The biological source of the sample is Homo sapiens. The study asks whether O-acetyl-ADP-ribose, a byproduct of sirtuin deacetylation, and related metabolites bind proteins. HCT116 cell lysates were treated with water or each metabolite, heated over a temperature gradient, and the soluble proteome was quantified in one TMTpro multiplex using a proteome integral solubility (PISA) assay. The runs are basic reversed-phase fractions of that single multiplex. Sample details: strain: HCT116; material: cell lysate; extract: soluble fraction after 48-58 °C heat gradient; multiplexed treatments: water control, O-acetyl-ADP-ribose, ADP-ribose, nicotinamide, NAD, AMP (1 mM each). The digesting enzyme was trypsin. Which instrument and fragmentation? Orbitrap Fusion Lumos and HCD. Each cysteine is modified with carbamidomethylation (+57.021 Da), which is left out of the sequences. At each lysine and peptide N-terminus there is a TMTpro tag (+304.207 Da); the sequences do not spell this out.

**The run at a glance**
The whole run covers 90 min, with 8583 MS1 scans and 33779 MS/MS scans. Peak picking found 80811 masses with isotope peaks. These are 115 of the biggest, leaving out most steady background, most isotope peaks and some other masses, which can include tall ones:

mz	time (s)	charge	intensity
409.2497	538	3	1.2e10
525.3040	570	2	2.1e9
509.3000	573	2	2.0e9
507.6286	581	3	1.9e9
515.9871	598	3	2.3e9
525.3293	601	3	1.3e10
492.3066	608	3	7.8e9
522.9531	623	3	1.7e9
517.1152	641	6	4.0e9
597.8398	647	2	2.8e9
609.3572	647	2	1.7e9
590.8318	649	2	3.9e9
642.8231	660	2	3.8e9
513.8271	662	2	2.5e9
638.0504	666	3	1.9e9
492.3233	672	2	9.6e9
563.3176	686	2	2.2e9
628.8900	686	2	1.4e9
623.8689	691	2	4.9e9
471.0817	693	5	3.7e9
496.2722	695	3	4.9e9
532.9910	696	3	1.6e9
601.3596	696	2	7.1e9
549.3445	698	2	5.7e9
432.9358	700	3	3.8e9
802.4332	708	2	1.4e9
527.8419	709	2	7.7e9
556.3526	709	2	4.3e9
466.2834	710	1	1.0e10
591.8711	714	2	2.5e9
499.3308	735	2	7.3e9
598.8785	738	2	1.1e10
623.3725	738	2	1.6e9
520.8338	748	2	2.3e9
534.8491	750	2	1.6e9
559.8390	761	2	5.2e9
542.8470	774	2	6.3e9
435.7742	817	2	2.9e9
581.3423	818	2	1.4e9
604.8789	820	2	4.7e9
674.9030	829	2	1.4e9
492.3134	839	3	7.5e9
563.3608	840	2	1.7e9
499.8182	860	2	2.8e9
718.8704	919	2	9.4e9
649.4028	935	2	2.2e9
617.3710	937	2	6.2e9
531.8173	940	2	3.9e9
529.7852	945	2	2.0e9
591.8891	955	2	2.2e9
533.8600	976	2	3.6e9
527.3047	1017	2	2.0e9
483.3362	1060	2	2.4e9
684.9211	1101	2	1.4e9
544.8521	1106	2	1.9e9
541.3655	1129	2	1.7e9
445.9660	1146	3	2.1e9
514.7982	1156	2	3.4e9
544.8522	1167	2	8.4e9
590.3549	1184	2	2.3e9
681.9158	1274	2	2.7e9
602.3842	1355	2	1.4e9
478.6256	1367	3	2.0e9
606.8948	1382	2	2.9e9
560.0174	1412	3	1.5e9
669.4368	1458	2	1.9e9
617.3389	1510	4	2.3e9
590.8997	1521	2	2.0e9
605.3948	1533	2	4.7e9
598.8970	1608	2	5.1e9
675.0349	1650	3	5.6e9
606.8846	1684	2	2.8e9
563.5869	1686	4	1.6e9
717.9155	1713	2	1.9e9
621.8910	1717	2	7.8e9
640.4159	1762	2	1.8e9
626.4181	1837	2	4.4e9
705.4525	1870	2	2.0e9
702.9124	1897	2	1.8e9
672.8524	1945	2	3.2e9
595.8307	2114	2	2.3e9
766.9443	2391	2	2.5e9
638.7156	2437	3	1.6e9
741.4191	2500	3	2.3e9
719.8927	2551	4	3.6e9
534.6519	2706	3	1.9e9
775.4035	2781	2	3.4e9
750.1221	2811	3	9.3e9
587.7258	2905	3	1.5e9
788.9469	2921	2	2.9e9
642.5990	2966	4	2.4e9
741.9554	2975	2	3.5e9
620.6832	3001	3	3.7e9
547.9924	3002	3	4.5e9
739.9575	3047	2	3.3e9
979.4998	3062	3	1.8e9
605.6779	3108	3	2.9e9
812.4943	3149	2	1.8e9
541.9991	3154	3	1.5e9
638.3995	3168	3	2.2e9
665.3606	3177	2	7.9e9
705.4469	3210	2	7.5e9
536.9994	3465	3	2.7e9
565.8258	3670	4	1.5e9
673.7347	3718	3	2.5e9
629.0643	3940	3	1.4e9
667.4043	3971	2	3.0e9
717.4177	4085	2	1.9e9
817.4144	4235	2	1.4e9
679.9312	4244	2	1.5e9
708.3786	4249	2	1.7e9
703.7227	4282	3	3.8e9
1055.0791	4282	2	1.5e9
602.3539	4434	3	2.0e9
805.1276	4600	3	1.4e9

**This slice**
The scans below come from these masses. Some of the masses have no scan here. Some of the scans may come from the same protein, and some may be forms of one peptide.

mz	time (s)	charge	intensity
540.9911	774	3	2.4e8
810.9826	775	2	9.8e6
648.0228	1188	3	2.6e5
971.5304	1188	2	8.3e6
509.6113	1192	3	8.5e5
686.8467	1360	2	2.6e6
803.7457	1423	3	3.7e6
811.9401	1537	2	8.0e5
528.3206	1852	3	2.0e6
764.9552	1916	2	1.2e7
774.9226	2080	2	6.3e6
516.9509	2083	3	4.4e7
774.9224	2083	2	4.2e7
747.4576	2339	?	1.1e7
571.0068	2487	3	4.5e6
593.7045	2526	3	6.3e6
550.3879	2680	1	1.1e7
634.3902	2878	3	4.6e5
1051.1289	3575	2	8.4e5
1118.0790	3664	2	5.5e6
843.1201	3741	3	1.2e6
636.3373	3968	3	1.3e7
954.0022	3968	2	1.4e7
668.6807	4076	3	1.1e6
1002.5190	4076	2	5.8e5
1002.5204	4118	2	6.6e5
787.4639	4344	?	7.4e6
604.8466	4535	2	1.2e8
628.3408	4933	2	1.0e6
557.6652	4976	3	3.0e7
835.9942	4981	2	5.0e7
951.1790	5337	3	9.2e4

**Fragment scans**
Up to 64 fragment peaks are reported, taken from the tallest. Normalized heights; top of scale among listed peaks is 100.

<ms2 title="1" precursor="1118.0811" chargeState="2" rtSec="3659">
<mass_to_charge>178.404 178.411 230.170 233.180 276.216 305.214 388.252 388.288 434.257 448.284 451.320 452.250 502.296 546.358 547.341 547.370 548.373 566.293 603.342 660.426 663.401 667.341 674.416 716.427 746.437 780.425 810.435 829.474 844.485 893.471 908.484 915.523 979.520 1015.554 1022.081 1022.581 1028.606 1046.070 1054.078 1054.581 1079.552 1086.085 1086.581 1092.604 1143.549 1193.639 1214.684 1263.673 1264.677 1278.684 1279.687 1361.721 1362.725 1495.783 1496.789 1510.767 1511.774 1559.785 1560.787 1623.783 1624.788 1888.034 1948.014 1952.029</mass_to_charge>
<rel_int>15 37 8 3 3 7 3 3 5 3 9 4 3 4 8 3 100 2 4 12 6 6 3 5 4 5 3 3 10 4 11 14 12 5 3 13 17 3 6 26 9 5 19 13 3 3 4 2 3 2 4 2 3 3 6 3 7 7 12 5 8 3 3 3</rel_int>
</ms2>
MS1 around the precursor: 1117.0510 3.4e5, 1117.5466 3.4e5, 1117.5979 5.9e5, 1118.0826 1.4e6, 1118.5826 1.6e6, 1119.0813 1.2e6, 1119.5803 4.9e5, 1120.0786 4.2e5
Matched peaks: {"451.320": "y1", "548.373": "y2", "663.401": "y3", "1143.549": "y6", "452.250": "b1", "566.293": "b2", "667.341": "b3", "780.425": "b4", "908.484": "b5", "979.520": "b6", "1092.604": "b7", "1278.684": "b8", "502.296": "b2-CH4SO", "603.342": "b3-CH4SO", "716.427": "b4-CH4SO", "844.485": "b5-CH4SO", "915.523": "b6-CH4SO", "1028.606": "b7-CH4SO", "1214.684": "b8-CH4SO", "1623.783": "b11-CH4SO", "1086.085": "precursor-CH4SO 2+", "305.214": "cleaved tag", "1624.788": "b11-CH4SO M+1"}
Possible sequences:
1. M(ox)NTLQAIWMM(diox)DPK: 0.45
2. M(ox)NTLQAIWM(diox)MDPK: 0.40
3. anything else: 0.15
Too few site-determining ions to place the modification firmly.

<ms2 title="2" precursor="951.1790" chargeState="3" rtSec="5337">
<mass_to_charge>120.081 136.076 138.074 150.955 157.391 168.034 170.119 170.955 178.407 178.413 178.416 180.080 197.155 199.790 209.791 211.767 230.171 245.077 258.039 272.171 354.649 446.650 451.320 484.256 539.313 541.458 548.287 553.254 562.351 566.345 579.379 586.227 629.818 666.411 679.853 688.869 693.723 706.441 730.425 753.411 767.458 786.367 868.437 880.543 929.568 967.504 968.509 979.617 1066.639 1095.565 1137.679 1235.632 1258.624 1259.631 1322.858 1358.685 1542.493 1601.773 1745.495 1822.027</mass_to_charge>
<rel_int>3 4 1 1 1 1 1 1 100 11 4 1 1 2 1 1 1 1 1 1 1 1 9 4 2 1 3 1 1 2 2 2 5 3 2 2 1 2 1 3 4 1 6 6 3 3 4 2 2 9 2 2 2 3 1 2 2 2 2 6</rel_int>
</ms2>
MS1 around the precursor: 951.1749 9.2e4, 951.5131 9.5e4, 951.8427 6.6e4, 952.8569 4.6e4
Matched peaks: {"451.320": "y1", "579.379": "y2", "666.411": "y3", "767.458": "y4", "880.543": "y5", "979.617": "y6", "1066.639": "y7", "1137.679": "y8", "539.313": "b2", "753.411": "b4", "868.437": "b5", "967.504": "b6", "1095.565": "b7", "1258.624": "b8", "1601.773": "b11", "562.351": "y2-NH3", "136.076": "imm. Y", "1259.631": "b8 M+1"}
Possible sequences:
1. YAVDDVQYVDEIASVLTSQK: 0.99

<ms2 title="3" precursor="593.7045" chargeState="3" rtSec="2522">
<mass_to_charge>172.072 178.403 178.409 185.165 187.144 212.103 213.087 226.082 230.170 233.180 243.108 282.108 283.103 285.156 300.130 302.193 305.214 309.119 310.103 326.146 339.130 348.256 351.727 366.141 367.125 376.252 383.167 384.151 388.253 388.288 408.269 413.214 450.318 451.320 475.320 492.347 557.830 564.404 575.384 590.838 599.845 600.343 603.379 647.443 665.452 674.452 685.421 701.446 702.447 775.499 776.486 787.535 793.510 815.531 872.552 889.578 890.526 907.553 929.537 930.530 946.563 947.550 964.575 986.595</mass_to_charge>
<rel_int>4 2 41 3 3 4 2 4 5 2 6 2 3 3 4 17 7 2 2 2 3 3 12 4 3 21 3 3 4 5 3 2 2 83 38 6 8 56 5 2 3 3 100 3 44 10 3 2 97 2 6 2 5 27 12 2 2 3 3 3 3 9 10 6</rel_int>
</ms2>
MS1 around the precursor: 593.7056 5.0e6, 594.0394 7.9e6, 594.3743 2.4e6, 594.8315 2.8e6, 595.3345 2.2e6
Matched peaks: {"451.320": "y1", "564.404": "y2", "665.452": "y3", "793.510": "y4", "907.553": "y5", "964.575": "y6", "376.252": "b1", "475.320": "b2", "603.379": "b3", "702.447": "b4", "815.531": "b5", "872.552": "b6", "986.595": "b7", "647.443": "y3-H2O", "775.499": "y4-H2O", "776.486": "y4-NH3", "388.253": "y4-H2O 2+", "890.526": "y5-NH3", "946.563": "y6-H2O", "947.550": "y6-NH3", "685.421": "b4-NH3", "348.256": "a1", "575.384": "a3", "674.452": "a4", "787.535": "a5", "172.072": "internal GN", "243.108": "internal NQ", "285.156": "internal IGN", "300.130": "internal GNQ", "413.214": "internal IGNQ", "305.214": "cleaved tag"}
Possible sequences:
1. AVQVIGNQTLK: 0.99

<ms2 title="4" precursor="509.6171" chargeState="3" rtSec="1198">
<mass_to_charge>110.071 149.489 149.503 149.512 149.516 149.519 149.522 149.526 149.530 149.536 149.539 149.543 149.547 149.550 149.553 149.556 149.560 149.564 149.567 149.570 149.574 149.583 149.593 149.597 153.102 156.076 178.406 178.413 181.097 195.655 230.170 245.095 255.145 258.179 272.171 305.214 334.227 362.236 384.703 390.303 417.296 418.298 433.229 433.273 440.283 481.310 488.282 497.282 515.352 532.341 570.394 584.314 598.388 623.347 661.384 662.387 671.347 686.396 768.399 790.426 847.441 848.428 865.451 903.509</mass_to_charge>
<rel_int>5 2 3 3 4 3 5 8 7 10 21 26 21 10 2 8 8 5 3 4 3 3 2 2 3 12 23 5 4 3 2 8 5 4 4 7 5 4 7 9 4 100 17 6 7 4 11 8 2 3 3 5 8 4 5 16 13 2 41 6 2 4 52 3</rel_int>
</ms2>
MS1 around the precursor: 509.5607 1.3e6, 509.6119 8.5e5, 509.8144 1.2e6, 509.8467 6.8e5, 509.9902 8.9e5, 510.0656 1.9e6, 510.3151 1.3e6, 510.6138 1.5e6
Matched peaks: {"272.171": "y2", "497.282": "y4", "584.314": "y5", "671.347": "y6", "768.399": "y7", "384.703": "y7 2+", "865.451": "y8", "433.229": "y8 2+", "418.298": "b1", "515.352": "b2", "662.387": "b3", "255.145": "y2-NH3", "847.441": "y8-H2O", "848.428": "y8-NH3", "598.388": "b3-CH4SO", "390.303": "a1", "488.282": "precursor-CH4SO 3+", "245.095": "internal PM(ox)", "305.214": "cleaved tag"}
Possible sequences:
1. IPM(ox)PPSSPQPR: 0.99

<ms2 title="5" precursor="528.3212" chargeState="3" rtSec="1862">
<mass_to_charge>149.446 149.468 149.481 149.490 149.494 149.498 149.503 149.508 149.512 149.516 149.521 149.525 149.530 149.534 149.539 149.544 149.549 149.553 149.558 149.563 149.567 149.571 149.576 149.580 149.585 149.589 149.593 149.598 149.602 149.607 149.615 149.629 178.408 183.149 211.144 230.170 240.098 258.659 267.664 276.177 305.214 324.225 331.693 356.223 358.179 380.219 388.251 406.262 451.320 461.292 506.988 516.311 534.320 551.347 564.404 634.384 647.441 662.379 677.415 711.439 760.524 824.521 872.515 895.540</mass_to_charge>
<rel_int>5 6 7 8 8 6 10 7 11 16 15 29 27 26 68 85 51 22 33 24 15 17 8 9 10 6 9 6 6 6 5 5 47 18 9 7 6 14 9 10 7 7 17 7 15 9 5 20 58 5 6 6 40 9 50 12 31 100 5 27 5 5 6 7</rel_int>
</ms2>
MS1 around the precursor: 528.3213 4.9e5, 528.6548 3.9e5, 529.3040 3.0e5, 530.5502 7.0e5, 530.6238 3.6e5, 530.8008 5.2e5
Matched peaks: {"451.320": "y1", "564.404": "y2", "711.439": "y3", "356.223": "y3 2+", "824.521": "y4", "461.292": "y5 2+", "406.262": "b1", "534.320": "b2", "662.379": "b3", "872.515": "b5", "647.441": "y3-CH4SO", "324.225": "y3-CH4SO 2+", "760.524": "y4-CH4SO", "516.311": "b2-H2O", "634.384": "a3", "506.988": "precursor-CH4SO 3+", "358.179": "internal PLM(ox)", "305.214": "cleaved tag"}
Possible sequences:
1. TQQPLM(ox)LK: 0.99

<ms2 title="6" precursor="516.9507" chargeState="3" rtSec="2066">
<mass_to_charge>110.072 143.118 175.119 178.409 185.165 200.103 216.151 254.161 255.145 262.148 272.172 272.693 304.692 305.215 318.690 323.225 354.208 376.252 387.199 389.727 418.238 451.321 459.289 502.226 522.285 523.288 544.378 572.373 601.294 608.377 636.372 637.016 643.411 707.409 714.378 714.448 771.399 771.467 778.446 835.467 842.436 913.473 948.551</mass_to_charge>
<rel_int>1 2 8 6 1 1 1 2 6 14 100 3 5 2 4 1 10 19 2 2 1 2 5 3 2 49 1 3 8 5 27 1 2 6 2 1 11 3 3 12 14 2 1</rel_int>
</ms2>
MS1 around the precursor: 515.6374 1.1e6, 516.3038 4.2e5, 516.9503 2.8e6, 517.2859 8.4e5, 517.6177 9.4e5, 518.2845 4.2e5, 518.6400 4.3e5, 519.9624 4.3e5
Matched peaks: {"175.119": "y1", "272.172": "y2", "387.199": "y3", "502.226": "y4", "601.294": "y5", "714.378": "y6", "771.399": "y7", "842.436": "y8", "913.473": "y9", "376.252": "b1", "523.288": "b2", "636.372": "b3", "707.409": "b4", "778.446": "b5", "835.467": "b6", "948.551": "b7", "254.161": "y2-H2O", "255.145": "y2-NH3", "459.289": "b2-CH4SO", "572.373": "b3-CH4SO", "643.411": "b4-CH4SO", "714.448": "b5-CH4SO", "771.467": "b6-CH4SO", "608.377": "a3", "200.103": "internal AAG", "305.215": "cleaved tag"}
Possible sequences:
1. AM(ox)IAAGLVDDPR: 0.99

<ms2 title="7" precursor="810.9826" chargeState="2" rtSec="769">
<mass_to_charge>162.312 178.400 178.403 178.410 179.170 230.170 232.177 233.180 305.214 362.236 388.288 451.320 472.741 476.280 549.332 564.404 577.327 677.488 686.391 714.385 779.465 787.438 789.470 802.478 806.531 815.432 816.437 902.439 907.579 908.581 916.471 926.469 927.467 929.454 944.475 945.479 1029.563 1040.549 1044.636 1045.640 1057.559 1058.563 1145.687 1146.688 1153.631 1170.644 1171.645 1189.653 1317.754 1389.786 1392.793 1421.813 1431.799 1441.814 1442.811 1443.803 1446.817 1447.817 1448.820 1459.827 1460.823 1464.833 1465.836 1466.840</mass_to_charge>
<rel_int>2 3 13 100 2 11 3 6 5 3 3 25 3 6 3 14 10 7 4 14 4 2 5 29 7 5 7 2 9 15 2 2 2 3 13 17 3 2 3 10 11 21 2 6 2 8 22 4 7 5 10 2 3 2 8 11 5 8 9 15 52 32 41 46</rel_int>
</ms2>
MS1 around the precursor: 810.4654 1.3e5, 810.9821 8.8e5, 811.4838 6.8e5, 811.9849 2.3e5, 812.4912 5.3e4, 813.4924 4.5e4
Matched peaks: {"451.320": "y1", "564.404": "y2", "677.488": "y3", "806.531": "y4", "907.579": "y5", "1044.636": "y6", "1145.687": "y7", "362.236": "b1", "476.280": "b2", "577.327": "b3", "714.385": "b4", "815.432": "b5", "944.475": "b6", "472.741": "b6 2+", "1057.559": "b7", "1170.644": "b8", "926.469": "b6-H2O", "549.332": "a3", "686.391": "a4", "787.438": "a5", "1029.563": "a7", "305.214": "cleaved tag"}
Possible sequences:
1. GNTHTEILK: 0.99

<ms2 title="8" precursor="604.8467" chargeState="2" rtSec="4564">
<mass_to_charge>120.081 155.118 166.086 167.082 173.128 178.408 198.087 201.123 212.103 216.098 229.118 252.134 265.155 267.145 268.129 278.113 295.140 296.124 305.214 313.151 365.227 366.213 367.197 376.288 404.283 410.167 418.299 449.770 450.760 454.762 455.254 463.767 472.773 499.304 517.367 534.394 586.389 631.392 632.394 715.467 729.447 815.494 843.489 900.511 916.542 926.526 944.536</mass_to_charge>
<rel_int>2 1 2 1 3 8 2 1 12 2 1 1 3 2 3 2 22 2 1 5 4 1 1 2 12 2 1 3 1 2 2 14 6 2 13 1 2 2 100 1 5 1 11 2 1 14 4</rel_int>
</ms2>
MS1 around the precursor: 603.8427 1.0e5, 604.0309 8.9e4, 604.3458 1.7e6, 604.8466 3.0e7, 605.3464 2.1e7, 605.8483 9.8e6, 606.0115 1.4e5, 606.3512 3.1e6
Matched peaks: {"166.086": "y1", "265.155": "y2", "404.283": "b1", "517.367": "b2", "632.394": "b3", "729.447": "b4", "843.489": "b5", "944.536": "b6", "926.526": "b6-H2O", "376.288": "a1", "815.494": "a5", "916.542": "a6", "173.128": "internal TV-CO", "198.087": "internal NT-H2O", "201.123": "internal TV", "212.103": "internal PN", "216.098": "internal NT", "229.118": "internal LD", "295.140": "internal PNT-H2O", "313.151": "internal PNT", "120.081": "imm. F", "305.214": "cleaved tag"}
Possible sequences:
1. VLDPNTVF: 0.99

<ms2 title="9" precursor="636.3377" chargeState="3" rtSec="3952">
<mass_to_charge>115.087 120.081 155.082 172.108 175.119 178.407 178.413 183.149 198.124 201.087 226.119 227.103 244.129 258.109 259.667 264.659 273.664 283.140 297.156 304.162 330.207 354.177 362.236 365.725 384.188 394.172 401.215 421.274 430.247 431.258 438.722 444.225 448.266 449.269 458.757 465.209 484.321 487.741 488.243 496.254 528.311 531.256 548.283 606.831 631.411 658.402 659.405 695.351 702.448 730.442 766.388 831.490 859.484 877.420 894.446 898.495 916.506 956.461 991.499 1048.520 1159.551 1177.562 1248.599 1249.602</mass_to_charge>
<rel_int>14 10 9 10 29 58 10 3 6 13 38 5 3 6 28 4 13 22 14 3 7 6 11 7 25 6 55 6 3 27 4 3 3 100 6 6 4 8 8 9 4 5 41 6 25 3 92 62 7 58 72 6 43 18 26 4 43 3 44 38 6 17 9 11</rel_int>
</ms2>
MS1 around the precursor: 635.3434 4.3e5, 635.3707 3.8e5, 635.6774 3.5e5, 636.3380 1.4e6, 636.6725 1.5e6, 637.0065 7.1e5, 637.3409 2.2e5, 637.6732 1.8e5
Matched peaks: {"175.119": "y1", "304.162": "y2", "401.215": "y3", "548.283": "y4", "695.351": "y5", "766.388": "y6", "894.446": "y7", "991.499": "y8", "496.254": "y8 2+", "1048.520": "y9", "1177.562": "y10", "1248.599": "y11", "362.236": "b1", "449.269": "b2", "659.405": "b4", "730.442": "b5", "859.484": "b6", "916.506": "b7", "384.188": "y3-NH3", "531.256": "y4-NH3", "877.420": "y7-NH3", "438.722": "y7-H2O 2+", "487.741": "y8-NH3 2+", "1159.551": "y10-H2O", "431.258": "b2-H2O", "528.311": "b3-H2O", "898.495": "b7-H2O", "421.274": "a2", "631.411": "a4", "702.448": "a5", "831.490": "a6", "155.082": "internal GP", "198.124": "internal PQ-CO", "201.087": "internal AE", "226.119": "internal PQ", "227.103": "internal PE", "258.109": "internal AEG", "283.140": "internal GPQ", "297.156": "internal PQA", "354.177": "internal GPQA", "444.225": "internal PQAF", "120.081": "imm. F", "488.243": "y8-NH3 2+ M+1", "1249.602": "y11 M+1"}
Possible sequences:
1. GSPLAEGPQAFFPER: 0.99

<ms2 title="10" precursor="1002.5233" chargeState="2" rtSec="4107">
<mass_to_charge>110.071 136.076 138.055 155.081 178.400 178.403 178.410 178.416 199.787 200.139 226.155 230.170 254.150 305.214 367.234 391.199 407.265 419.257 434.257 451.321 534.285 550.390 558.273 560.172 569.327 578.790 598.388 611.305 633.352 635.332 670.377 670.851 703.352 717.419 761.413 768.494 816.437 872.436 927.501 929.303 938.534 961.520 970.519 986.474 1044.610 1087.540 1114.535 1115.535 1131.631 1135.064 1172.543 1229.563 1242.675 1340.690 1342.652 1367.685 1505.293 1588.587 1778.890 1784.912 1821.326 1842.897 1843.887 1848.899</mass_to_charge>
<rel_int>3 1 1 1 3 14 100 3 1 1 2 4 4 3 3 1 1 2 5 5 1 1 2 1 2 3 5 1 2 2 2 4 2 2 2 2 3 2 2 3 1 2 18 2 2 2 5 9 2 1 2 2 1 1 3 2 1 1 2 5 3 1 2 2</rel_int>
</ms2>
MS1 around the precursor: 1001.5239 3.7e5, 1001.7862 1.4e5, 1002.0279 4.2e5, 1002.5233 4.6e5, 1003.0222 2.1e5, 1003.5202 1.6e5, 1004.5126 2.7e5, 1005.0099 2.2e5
Matched peaks: {"451.321": "y1", "598.388": "y2", "768.494": "y4", "1044.610": "y6", "1131.631": "y7", "434.257": "b1", "1242.675": "y8-H2O", "1172.543": "b7-CH4SO", "1229.563": "b8-CH4SO", "1342.652": "b9-CH4SO", "569.327": "a2", "970.519": "precursor-CH4SO 2+", "136.076": "imm. Y", "305.214": "cleaved tag"}
Possible sequences:
1. EYM(ox)ESFEGIFK: 0.90

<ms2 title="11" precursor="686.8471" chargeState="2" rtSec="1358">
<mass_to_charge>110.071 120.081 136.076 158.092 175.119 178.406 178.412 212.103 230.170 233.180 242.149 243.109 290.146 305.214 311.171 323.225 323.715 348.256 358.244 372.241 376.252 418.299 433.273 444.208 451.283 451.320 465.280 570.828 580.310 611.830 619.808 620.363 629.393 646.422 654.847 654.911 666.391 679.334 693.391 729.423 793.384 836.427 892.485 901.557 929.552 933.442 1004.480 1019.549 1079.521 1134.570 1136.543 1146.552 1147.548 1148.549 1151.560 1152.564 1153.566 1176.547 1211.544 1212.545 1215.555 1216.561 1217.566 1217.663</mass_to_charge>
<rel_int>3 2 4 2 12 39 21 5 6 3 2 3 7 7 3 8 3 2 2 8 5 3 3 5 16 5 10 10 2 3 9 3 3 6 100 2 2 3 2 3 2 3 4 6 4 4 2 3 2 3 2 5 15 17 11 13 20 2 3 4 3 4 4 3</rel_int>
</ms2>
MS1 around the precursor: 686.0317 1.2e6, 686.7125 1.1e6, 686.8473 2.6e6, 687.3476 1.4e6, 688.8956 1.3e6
Matched peaks: {"175.119": "y1", "290.146": "y2", "793.384": "y7", "376.252": "b1", "433.273": "b2", "580.310": "b3", "693.391": "b4", "158.092": "y1-NH3", "933.442": "y9-CH4SO", "629.393": "b4-CH4SO", "1019.549": "b8-CH4SO", "1134.570": "b9-CH4SO", "348.256": "a1", "654.847": "precursor-CH4SO 2+", "120.081": "imm. F", "305.214": "cleaved tag"}
Possible sequences:
1. AGM(ox)LFGGEDR: 0.80
2. anything else: 0.20

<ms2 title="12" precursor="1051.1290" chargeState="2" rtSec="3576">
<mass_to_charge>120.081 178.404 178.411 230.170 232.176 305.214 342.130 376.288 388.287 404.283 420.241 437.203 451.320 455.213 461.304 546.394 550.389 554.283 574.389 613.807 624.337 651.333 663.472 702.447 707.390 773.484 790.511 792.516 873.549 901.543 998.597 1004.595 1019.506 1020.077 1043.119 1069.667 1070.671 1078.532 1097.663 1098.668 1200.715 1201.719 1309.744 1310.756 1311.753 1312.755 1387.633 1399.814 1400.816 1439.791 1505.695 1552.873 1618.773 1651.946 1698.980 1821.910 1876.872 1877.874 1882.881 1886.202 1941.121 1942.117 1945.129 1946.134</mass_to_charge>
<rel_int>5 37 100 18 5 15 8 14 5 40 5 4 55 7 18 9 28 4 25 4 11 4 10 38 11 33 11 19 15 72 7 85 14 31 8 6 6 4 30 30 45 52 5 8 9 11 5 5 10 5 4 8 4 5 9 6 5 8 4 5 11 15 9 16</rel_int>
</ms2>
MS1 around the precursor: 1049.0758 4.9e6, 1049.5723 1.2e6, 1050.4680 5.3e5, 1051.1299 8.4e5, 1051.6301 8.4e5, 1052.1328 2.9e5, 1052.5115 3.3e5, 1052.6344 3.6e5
Matched peaks: {"451.320": "y1", "550.389": "y2", "663.472": "y3", "792.516": "y4", "1004.595": "y6", "1200.715": "y8", "1399.814": "y10", "404.283": "b1", "461.304": "b2", "574.389": "b3", "702.447": "b4", "773.484": "b5", "901.543": "b6", "998.597": "b7", "1097.663": "b8", "1309.744": "b10", "1310.756": "y9-H2O", "1311.753": "y9-NH3", "376.288": "a1", "546.394": "a3", "873.549": "a6", "1069.667": "a8", "342.130": "internal PDE", "455.213": "internal PDEI", "554.283": "internal PDEIV", "651.333": "internal PVPDEI", "305.214": "cleaved tag", "1070.671": "a8 M+1", "1098.668": "b8 M+1", "1201.719": "y8 M+1", "1312.755": "y9-NH3 M+1"}
Possible sequences:
1. VGLQAQPVPDEIVK: 0.99

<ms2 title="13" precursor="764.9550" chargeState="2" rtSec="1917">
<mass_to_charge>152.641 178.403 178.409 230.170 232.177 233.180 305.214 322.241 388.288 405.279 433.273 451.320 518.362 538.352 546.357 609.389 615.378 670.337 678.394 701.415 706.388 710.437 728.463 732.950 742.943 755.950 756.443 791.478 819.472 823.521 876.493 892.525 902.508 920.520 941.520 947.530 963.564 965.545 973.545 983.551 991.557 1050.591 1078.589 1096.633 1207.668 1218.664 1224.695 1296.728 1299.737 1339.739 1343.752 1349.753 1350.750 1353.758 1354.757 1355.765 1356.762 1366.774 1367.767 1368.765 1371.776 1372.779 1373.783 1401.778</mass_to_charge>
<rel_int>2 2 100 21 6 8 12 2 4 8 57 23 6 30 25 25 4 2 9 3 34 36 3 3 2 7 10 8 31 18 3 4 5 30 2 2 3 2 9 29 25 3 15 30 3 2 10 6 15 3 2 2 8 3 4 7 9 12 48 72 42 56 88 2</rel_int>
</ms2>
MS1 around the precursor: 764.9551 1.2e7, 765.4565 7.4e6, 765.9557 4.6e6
Matched peaks: {"451.320": "y1", "538.352": "y2", "609.389": "y3", "710.437": "y4", "823.521": "y5", "983.551": "y6", "1096.633": "y7", "433.273": "b1", "546.357": "b2", "706.388": "b3", "819.472": "b4", "920.520": "b5", "991.557": "b6", "1078.589": "b7", "965.545": "y6-H2O", "902.508": "b5-H2O", "973.545": "b6-H2O", "405.279": "a1", "518.362": "a2", "678.394": "a3", "791.478": "a4", "892.525": "a5", "963.564": "a6", "1050.591": "a7", "755.950": "precursor-H2O 2+", "756.443": "precursor-NH3 2+", "305.214": "cleaved tag"}
Possible sequences:
1. QLCLTASK: 0.99

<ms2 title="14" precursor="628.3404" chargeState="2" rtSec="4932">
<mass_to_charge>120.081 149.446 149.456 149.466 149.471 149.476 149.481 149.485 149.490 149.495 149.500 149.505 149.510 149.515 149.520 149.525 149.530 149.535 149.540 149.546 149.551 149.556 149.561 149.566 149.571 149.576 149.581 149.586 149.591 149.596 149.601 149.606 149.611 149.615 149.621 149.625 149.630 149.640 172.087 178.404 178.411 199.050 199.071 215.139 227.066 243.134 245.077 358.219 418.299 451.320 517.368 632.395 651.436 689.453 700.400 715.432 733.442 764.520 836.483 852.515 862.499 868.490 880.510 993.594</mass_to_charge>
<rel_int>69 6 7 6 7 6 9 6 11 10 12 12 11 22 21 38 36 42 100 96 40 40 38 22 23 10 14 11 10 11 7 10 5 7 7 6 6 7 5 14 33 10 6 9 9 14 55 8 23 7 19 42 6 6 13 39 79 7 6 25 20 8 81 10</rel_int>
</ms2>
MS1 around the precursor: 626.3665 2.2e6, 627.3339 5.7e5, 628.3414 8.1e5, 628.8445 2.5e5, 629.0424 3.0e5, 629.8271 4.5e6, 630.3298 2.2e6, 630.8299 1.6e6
Matched peaks: {"418.299": "b1", "517.368": "b2", "632.395": "b3", "733.442": "b4", "880.510": "b5", "993.594": "b6", "245.077": "y2-H2O", "715.432": "b4-H2O", "862.499": "b5-H2O", "852.515": "a5", "120.081": "imm. F"}
Possible sequences:
1. LVDTFLED: 0.98

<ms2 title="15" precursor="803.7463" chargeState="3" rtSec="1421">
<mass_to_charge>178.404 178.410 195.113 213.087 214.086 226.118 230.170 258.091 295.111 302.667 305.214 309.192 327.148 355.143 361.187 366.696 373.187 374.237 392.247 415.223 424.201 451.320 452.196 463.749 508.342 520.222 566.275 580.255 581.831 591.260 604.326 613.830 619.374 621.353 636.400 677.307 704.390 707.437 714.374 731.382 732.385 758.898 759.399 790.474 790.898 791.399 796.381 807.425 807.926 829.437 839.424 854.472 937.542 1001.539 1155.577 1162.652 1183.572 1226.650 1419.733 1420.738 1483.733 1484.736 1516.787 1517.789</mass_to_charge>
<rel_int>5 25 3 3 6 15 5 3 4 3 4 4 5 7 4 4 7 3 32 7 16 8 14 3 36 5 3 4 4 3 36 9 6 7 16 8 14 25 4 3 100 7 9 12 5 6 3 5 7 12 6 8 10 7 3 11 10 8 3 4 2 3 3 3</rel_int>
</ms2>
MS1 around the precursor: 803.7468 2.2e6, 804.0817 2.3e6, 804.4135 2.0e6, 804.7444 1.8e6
Matched peaks: {"451.320": "y1", "508.342": "y2", "636.400": "y3", "707.437": "y4", "854.472": "y5", "1001.539": "y6", "1226.650": "y8", "613.830": "y8 2+", "1483.733": "y10", "790.898": "y11 2+", "839.424": "y12 2+", "392.247": "b1", "604.326": "b3", "732.385": "b4", "829.437": "b5", "1183.572": "b8", "619.374": "y3-NH3", "790.474": "y5-CH4SO", "937.542": "y6-CH4SO", "1162.652": "y8-CH4SO", "581.831": "y8-CH4SO 2+", "1419.733": "y10-CH4SO", "1516.787": "y11-CH4SO", "758.898": "y11-CH4SO 2+", "807.425": "y12-CH4SO 2+", "714.374": "b4-H2O", "704.390": "a4", "1155.577": "a8", "195.113": "internal PP", "213.087": "internal PD", "226.118": "internal QP", "258.091": "internal PC", "295.111": "internal FM(ox)", "355.143": "internal PPC", "373.187": "internal PQF", "452.196": "internal PPPC", "520.222": "internal PQFM(ox)", "580.255": "internal PPCPQ", "591.260": "internal PQFM(ox)A", "677.307": "internal PPPCPQ", "305.214": "cleaved tag", "759.399": "y11-CH4SO 2+ M+1", "791.399": "y11 2+ M+1", "807.926": "y12-CH4SO 2+ M+1", "1420.738": "y10-CH4SO M+1", "1484.736": "y10 M+1", "1517.789": "y11-CH4SO M+1"}
Possible sequences:
1. SPDQPPPCPQFM(ox)AQGK: 0.99

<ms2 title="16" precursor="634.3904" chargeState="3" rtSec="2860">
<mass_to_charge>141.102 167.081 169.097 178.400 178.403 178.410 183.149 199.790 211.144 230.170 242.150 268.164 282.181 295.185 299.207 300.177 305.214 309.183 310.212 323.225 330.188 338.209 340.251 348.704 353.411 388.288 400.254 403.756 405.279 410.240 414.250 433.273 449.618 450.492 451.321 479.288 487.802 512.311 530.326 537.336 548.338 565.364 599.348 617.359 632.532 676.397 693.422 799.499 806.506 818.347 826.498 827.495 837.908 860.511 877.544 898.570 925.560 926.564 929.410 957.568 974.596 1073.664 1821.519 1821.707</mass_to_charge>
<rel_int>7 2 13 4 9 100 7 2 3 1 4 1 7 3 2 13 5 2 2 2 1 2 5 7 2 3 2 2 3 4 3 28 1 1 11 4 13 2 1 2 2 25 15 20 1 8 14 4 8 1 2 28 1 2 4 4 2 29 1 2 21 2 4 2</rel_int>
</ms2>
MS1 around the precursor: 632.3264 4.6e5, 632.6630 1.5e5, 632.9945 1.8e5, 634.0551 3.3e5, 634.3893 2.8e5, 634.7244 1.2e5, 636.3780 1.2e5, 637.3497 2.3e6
Matched peaks: {"451.321": "y1", "565.364": "y2", "693.422": "y3", "806.506": "y4", "403.756": "y4 2+", "877.544": "y5", "974.596": "y6", "487.802": "y6 2+", "1073.664": "y7", "537.336": "y7 2+", "433.273": "b1", "530.326": "b2", "617.359": "b3", "827.495": "b5", "926.564": "b6", "548.338": "y2-NH3", "676.397": "y3-NH3", "860.511": "y5-NH3", "957.568": "y6-NH3", "479.288": "y6-NH3 2+", "512.311": "b2-H2O", "599.348": "b3-H2O", "405.279": "a1", "799.499": "a5", "898.570": "a6", "141.102": "internal PA-CO", "169.097": "internal PA", "183.149": "internal PI-CO", "211.144": "internal PI", "242.150": "internal LQ", "268.164": "internal VPA", "282.181": "internal PAL", "310.212": "internal PIV", "410.240": "internal PALQ", "305.214": "cleaved tag"}
Possible sequences:
1. QPSPIVPALQNK as its M+1 isotope: 0.99

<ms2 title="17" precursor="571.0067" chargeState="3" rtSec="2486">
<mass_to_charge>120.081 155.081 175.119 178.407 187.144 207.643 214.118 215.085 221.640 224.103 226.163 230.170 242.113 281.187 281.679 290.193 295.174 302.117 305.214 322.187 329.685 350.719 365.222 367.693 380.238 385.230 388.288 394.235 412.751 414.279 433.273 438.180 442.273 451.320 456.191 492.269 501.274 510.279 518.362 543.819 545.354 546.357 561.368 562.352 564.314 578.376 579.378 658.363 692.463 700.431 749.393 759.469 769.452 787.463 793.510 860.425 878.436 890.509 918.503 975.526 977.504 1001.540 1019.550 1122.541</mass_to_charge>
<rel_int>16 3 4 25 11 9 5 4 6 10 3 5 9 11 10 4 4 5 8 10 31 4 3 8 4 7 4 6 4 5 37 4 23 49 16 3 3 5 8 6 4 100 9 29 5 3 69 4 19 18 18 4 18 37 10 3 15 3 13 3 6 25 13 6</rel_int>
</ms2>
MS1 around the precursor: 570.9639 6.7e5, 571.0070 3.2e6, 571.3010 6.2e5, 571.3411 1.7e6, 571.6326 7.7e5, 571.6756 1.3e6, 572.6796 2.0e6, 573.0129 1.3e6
Matched peaks: {"451.320": "y1", "226.163": "y1 2+", "579.378": "y2", "290.193": "y2 2+", "692.463": "y3", "793.510": "y4", "433.273": "b1", "546.357": "b2", "700.431": "b4", "787.463": "b5", "918.503": "b6", "1019.550": "b7", "561.368": "y2-H2O", "562.352": "y2-NH3", "281.679": "y2-NH3 2+", "769.452": "b5-H2O", "1001.540": "b7-H2O", "518.362": "a2", "759.469": "a5", "890.509": "a6", "155.081": "internal PG", "224.103": "internal PGS-H2O", "242.113": "internal PGS", "305.214": "cleaved tag"}
Possible sequences:
1. QLPGSMTIQK: 0.99

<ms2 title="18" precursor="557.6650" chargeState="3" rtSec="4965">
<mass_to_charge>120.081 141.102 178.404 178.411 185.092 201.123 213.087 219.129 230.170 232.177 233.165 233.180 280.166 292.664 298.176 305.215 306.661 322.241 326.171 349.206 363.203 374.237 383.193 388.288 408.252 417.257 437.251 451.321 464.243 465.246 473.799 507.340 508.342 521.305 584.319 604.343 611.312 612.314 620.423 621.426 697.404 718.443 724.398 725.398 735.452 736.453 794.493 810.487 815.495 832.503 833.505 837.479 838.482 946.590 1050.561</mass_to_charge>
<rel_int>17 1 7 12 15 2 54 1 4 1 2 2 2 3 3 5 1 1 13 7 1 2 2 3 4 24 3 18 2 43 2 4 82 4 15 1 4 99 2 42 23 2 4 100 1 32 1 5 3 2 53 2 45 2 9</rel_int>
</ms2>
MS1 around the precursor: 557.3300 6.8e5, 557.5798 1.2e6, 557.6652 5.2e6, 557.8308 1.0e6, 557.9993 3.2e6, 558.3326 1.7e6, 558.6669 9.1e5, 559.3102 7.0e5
Matched peaks: {"451.321": "y1", "508.342": "y2", "621.426": "y3", "736.453": "y4", "833.505": "y5", "417.257": "y5 2+", "946.590": "y6", "473.799": "y6 2+", "465.246": "b1", "612.314": "b2", "725.398": "b3", "838.482": "b4", "1050.561": "b6", "718.443": "y4-H2O", "815.495": "y5-H2O", "408.252": "y5-H2O 2+", "437.251": "a1", "584.319": "a2", "697.404": "a3", "810.487": "a4", "185.092": "internal PD-CO", "213.087": "internal PD", "326.171": "internal LPD", "383.193": "internal PDLG", "120.081": "imm. F", "305.215": "cleaved tag"}
Possible sequences:
1. CFILPDLGK: 0.99

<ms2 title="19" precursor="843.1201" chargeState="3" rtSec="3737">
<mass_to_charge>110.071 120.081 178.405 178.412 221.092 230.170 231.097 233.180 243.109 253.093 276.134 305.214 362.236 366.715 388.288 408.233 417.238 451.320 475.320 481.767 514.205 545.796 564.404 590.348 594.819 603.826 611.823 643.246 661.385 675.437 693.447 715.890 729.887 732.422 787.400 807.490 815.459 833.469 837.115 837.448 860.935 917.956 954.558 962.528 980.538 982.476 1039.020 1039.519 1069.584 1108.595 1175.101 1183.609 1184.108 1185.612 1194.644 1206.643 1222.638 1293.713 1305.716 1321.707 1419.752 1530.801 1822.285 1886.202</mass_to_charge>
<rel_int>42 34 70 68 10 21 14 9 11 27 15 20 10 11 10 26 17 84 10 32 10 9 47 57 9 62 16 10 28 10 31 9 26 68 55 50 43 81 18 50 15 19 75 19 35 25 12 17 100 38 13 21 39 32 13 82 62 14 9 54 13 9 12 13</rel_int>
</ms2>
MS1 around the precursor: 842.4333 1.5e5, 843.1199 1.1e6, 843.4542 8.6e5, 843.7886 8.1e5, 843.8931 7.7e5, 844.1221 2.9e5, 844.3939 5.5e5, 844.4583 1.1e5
Matched peaks: {"451.320": "y1", "564.404": "y2", "693.447": "y3", "807.490": "y4", "954.558": "y5", "1069.584": "y6", "1206.643": "y7", "603.826": "y7 2+", "1305.716": "y8", "1419.752": "y9", "362.236": "b1", "475.320": "b2", "590.348": "b3", "661.385": "b4", "732.422": "b5", "833.469": "b6", "980.538": "b7", "1108.595": "b8", "1222.638": "b9", "1321.707": "b10", "729.887": "b11 2+", "787.400": "b12 2+", "860.935": "b13 2+", "917.956": "b14 2+", "982.476": "b15 2+", "1039.020": "b16 2+", "675.437": "y3-H2O", "594.819": "y7-H2O 2+", "1530.801": "y10-NH3", "815.459": "b6-H2O", "962.528": "b7-H2O", "1194.644": "a9", "1293.713": "a10", "837.115": "precursor-H2O 3+", "837.448": "precursor-NH3 3+", "243.109": "internal QN", "253.093": "internal HD", "276.134": "internal FQ", "514.205": "internal HDFN", "110.071": "imm. H", "120.081": "imm. F", "305.214": "cleaved tag", "1039.519": "b16 2+ M+1"}
Possible sequences:
1. GLDAATFQNVHDFNELK: 0.99

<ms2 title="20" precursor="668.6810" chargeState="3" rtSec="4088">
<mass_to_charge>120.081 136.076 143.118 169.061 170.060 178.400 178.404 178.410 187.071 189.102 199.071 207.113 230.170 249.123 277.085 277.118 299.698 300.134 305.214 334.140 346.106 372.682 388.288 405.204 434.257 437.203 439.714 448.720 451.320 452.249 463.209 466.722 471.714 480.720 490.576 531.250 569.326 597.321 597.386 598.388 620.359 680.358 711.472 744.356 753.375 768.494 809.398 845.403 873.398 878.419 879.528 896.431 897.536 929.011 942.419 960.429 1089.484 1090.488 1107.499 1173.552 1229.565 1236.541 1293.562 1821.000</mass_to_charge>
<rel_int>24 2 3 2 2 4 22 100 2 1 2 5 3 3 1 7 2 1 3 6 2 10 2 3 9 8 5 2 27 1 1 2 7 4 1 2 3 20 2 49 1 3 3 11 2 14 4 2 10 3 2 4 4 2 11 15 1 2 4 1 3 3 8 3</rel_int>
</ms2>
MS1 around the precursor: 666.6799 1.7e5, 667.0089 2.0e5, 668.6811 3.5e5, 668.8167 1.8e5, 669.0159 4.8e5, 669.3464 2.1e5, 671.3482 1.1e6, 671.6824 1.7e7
The same neutral mass as scan 10, at another charge and at about the same time. The peaks in common include that scan's b1, y1, y2 and y4.
Matched peaks: {"451.320": "y1", "598.388": "y2", "299.698": "y2 2+", "711.472": "y3", "768.494": "y4", "897.536": "y5", "434.257": "b1", "597.321": "b2", "744.356": "b3", "873.398": "b4", "960.429": "b5", "1107.499": "b6", "1236.541": "b7", "1293.562": "b8", "879.528": "y5-H2O", "680.358": "b3-CH4SO", "809.398": "b4-CH4SO", "896.431": "b5-CH4SO", "942.419": "b5-H2O", "1089.484": "b6-H2O", "1229.565": "b8-CH4SO", "569.326": "a2", "845.403": "a4", "169.061": "internal EG-H2O", "187.071": "internal EG", "249.123": "internal FE-CO", "277.085": "internal M(ox)E", "277.118": "internal FE", "334.140": "internal FEG", "120.081": "imm. F", "136.076": "imm. Y", "305.214": "cleaved tag"}
Possible sequences:
1. EYM(ox)ESFEGIFK: 0.99

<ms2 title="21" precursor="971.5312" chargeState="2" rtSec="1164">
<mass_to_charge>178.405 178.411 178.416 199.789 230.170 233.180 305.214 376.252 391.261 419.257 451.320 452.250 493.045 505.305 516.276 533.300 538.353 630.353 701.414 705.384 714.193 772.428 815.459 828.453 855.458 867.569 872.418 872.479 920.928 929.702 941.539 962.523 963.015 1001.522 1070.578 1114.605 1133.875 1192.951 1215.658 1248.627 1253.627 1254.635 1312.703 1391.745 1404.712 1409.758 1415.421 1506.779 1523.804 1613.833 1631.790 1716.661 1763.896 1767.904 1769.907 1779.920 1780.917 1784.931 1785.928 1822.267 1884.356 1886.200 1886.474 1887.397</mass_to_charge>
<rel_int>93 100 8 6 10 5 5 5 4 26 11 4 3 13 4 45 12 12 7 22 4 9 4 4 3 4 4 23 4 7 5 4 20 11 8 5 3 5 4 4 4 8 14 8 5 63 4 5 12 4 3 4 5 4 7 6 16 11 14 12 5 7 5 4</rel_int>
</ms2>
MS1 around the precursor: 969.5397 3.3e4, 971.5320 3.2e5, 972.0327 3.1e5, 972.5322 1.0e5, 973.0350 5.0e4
Matched peaks: {"451.320": "y1", "538.353": "y2", "701.414": "y3", "815.459": "y4", "872.479": "y5", "1001.522": "y6", "1114.605": "y7", "1215.658": "y8", "1312.703": "y9", "1409.758": "y10", "705.384": "y10 2+", "1523.804": "y11", "419.257": "b1", "533.300": "b2", "630.353": "b3", "828.453": "b5", "941.539": "b6", "1070.578": "b7", "1404.712": "b10", "855.458": "y5-NH3", "1391.745": "y10-H2O", "1506.779": "y11-NH3", "516.276": "b2-NH3", "391.261": "a1", "505.305": "a2", "962.523": "precursor-H2O 2+", "963.015": "precursor-NH3 2+", "305.214": "cleaved tag"}
Possible sequences:
1. NNPPTLEGNYSK: 0.99

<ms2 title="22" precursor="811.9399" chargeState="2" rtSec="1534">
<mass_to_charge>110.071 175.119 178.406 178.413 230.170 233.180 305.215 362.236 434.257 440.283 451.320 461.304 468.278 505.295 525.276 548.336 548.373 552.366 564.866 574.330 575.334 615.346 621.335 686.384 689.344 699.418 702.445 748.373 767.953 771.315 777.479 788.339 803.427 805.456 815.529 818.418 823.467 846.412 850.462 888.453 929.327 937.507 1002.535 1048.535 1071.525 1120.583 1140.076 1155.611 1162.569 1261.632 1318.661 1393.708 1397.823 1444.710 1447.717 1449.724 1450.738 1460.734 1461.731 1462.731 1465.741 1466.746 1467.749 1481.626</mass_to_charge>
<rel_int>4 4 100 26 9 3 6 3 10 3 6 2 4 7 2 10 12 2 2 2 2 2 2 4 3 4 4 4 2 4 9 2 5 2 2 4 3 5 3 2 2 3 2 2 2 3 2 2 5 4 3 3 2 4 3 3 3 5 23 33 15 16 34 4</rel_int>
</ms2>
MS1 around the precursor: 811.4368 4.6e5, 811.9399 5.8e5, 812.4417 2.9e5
Matched peaks: {"451.320": "y1", "552.366": "y2", "777.479": "y4", "937.507": "y5", "1155.611": "y7", "468.278": "b1", "615.346": "b2", "686.384": "b3", "846.412": "b4", "1071.525": "b6", "440.283": "a1", "818.418": "a4", "803.427": "precursor-NH3 2+", "305.215": "cleaved tag"}
Possible sequences:
1. YFACPQTK: 0.70
2. anything else: 0.30

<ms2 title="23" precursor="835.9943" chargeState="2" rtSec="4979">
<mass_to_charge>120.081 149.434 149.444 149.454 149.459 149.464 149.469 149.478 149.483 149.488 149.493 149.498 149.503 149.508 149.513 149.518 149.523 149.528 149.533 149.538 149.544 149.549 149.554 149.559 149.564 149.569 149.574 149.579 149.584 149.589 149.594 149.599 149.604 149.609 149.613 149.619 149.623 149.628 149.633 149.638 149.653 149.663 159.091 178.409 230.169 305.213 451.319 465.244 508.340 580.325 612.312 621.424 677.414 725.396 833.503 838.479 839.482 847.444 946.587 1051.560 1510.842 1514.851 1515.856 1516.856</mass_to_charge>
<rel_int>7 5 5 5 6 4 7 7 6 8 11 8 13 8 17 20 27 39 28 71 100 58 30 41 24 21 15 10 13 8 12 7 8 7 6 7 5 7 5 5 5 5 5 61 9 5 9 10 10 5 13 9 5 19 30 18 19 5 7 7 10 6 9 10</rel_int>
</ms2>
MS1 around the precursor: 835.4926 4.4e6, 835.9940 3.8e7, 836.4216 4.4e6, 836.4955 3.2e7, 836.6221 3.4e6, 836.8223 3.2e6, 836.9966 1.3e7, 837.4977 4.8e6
The same neutral mass as scan 18, in a different charge state and at about the same time. Recurring here: scan 18's b2, b3, b4, y1, y2, y3, y5 and y6.
Matched peaks: {"451.319": "y1", "508.340": "y2", "621.424": "y3", "833.503": "y5", "946.587": "y6", "465.244": "b1", "612.312": "b2", "725.396": "b3", "838.479": "b4", "120.081": "imm. F", "305.213": "cleaved tag", "839.482": "b4 M+1"}
Possible sequences:
1. CFILPDLGK: 0.90

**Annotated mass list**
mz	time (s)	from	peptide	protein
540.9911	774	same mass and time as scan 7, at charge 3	GNTHTEILK	SERPINA1 of Bos taurus, a contaminant
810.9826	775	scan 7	GNTHTEILK	SERPINA1 of Bos taurus, a contaminant
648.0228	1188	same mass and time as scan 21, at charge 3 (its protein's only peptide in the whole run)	NNPPTLEGNYSK	STK24 (rests on one peptide)
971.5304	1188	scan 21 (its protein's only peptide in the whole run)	NNPPTLEGNYSK	STK24 (rests on one peptide)
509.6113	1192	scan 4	IPM(ox)PPSSPQPR	PPP1R13L
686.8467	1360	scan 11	AGM(ox)LFGGEDR (uncertain)	CSPP1, if the peptide is right
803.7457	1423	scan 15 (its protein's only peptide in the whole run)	SPDQPPPCPQFM(ox)AQGK	PXN (rests on one peptide)
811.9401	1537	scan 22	YFACPQTK (uncertain)	TUT4, if the peptide is right
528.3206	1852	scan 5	TQQPLM(ox)LK	TBCE
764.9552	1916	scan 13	QLCLTASK	CWC22
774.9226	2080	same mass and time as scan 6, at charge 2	AM(ox)IAAGLVDDPR	TRAP1
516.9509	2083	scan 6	AM(ox)IAAGLVDDPR	TRAP1
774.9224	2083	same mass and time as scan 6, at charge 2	AM(ox)IAAGLVDDPR	TRAP1
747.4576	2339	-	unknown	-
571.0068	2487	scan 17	QLPGSMTIQK	TBCE
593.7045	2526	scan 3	AVQVIGNQTLK	TUT4
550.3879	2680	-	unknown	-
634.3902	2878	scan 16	QPSPIVPALQNK as its M+1 isotope	CSPP1
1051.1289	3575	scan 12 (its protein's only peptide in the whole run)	VGLQAQPVPDEIVK	ANK3 (rests on one peptide)
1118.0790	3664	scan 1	M(ox)NTLQAIWMM(diox)DPK (site uncertain)	TRAP1
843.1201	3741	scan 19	GLDAATFQNVHDFNELK	CSPP1
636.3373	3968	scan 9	GSPLAEGPQAFFPER	PPP1R13L
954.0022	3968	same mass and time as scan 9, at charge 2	GSPLAEGPQAFFPER	PPP1R13L
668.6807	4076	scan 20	EYM(ox)ESFEGIFK	CWC22
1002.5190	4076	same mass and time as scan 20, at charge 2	EYM(ox)ESFEGIFK	CWC22
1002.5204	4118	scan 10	EYM(ox)ESFEGIFK	CWC22
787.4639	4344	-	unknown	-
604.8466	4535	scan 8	VLDPNTVF	SERPINA1 of Bos taurus, a contaminant
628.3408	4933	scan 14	LVDTFLED	SERPINA1 of Bos taurus, a contaminant
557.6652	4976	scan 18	CFILPDLGK	SERPINA1 of Bos taurus, a contaminant
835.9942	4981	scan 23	CFILPDLGK	SERPINA1 of Bos taurus, a contaminant
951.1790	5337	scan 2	YAVDDVQYVDEIASVLTSQK	PEPD

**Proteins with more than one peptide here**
- Scans 1 and 6: 2 peptides of Heat shock protein 75 kDa, mitochondrial (TRAP1, Q12931). These scans cover residues 292-304 and 676-687 of its 704 residues.
- Scans 4 and 9: 2 peptides of RelA-associated inhibitor (PPP1R13L, Q8WUF5). These scans cover residues 186-200 and 352-362 of its 828 residues.
- Scans 5 and 17: 2 peptides of Tubulin-specific chaperone E (TBCE, Q15813). These scans cover residues 435-442 and 464-473 of its 527 residues.
- Scans 7, 8, 14, 18 and 23: 4 peptides of Alpha-1-antiproteinase (SERPINA1, P34955, Bos taurus), a common contaminant. These scans cover residues 92-100, 148-155, 197-204 and 273-281 of its 416 residues.
- Scans 10, 13 and 20: 2 peptides of Pre-mRNA-splicing factor CWC22 homolog (CWC22, Q9HCG8). These scans cover residues 251-258 and 520-530 of its 908 residues.
- Scans 16 and 19: 2 peptides of Centrosome and spindle pole-associated protein 1 (CSPP1, Q1MSJ5). These scans cover residues 880-891 and 1001-1017 of its 1256 residues. Scan 11 may belong here too.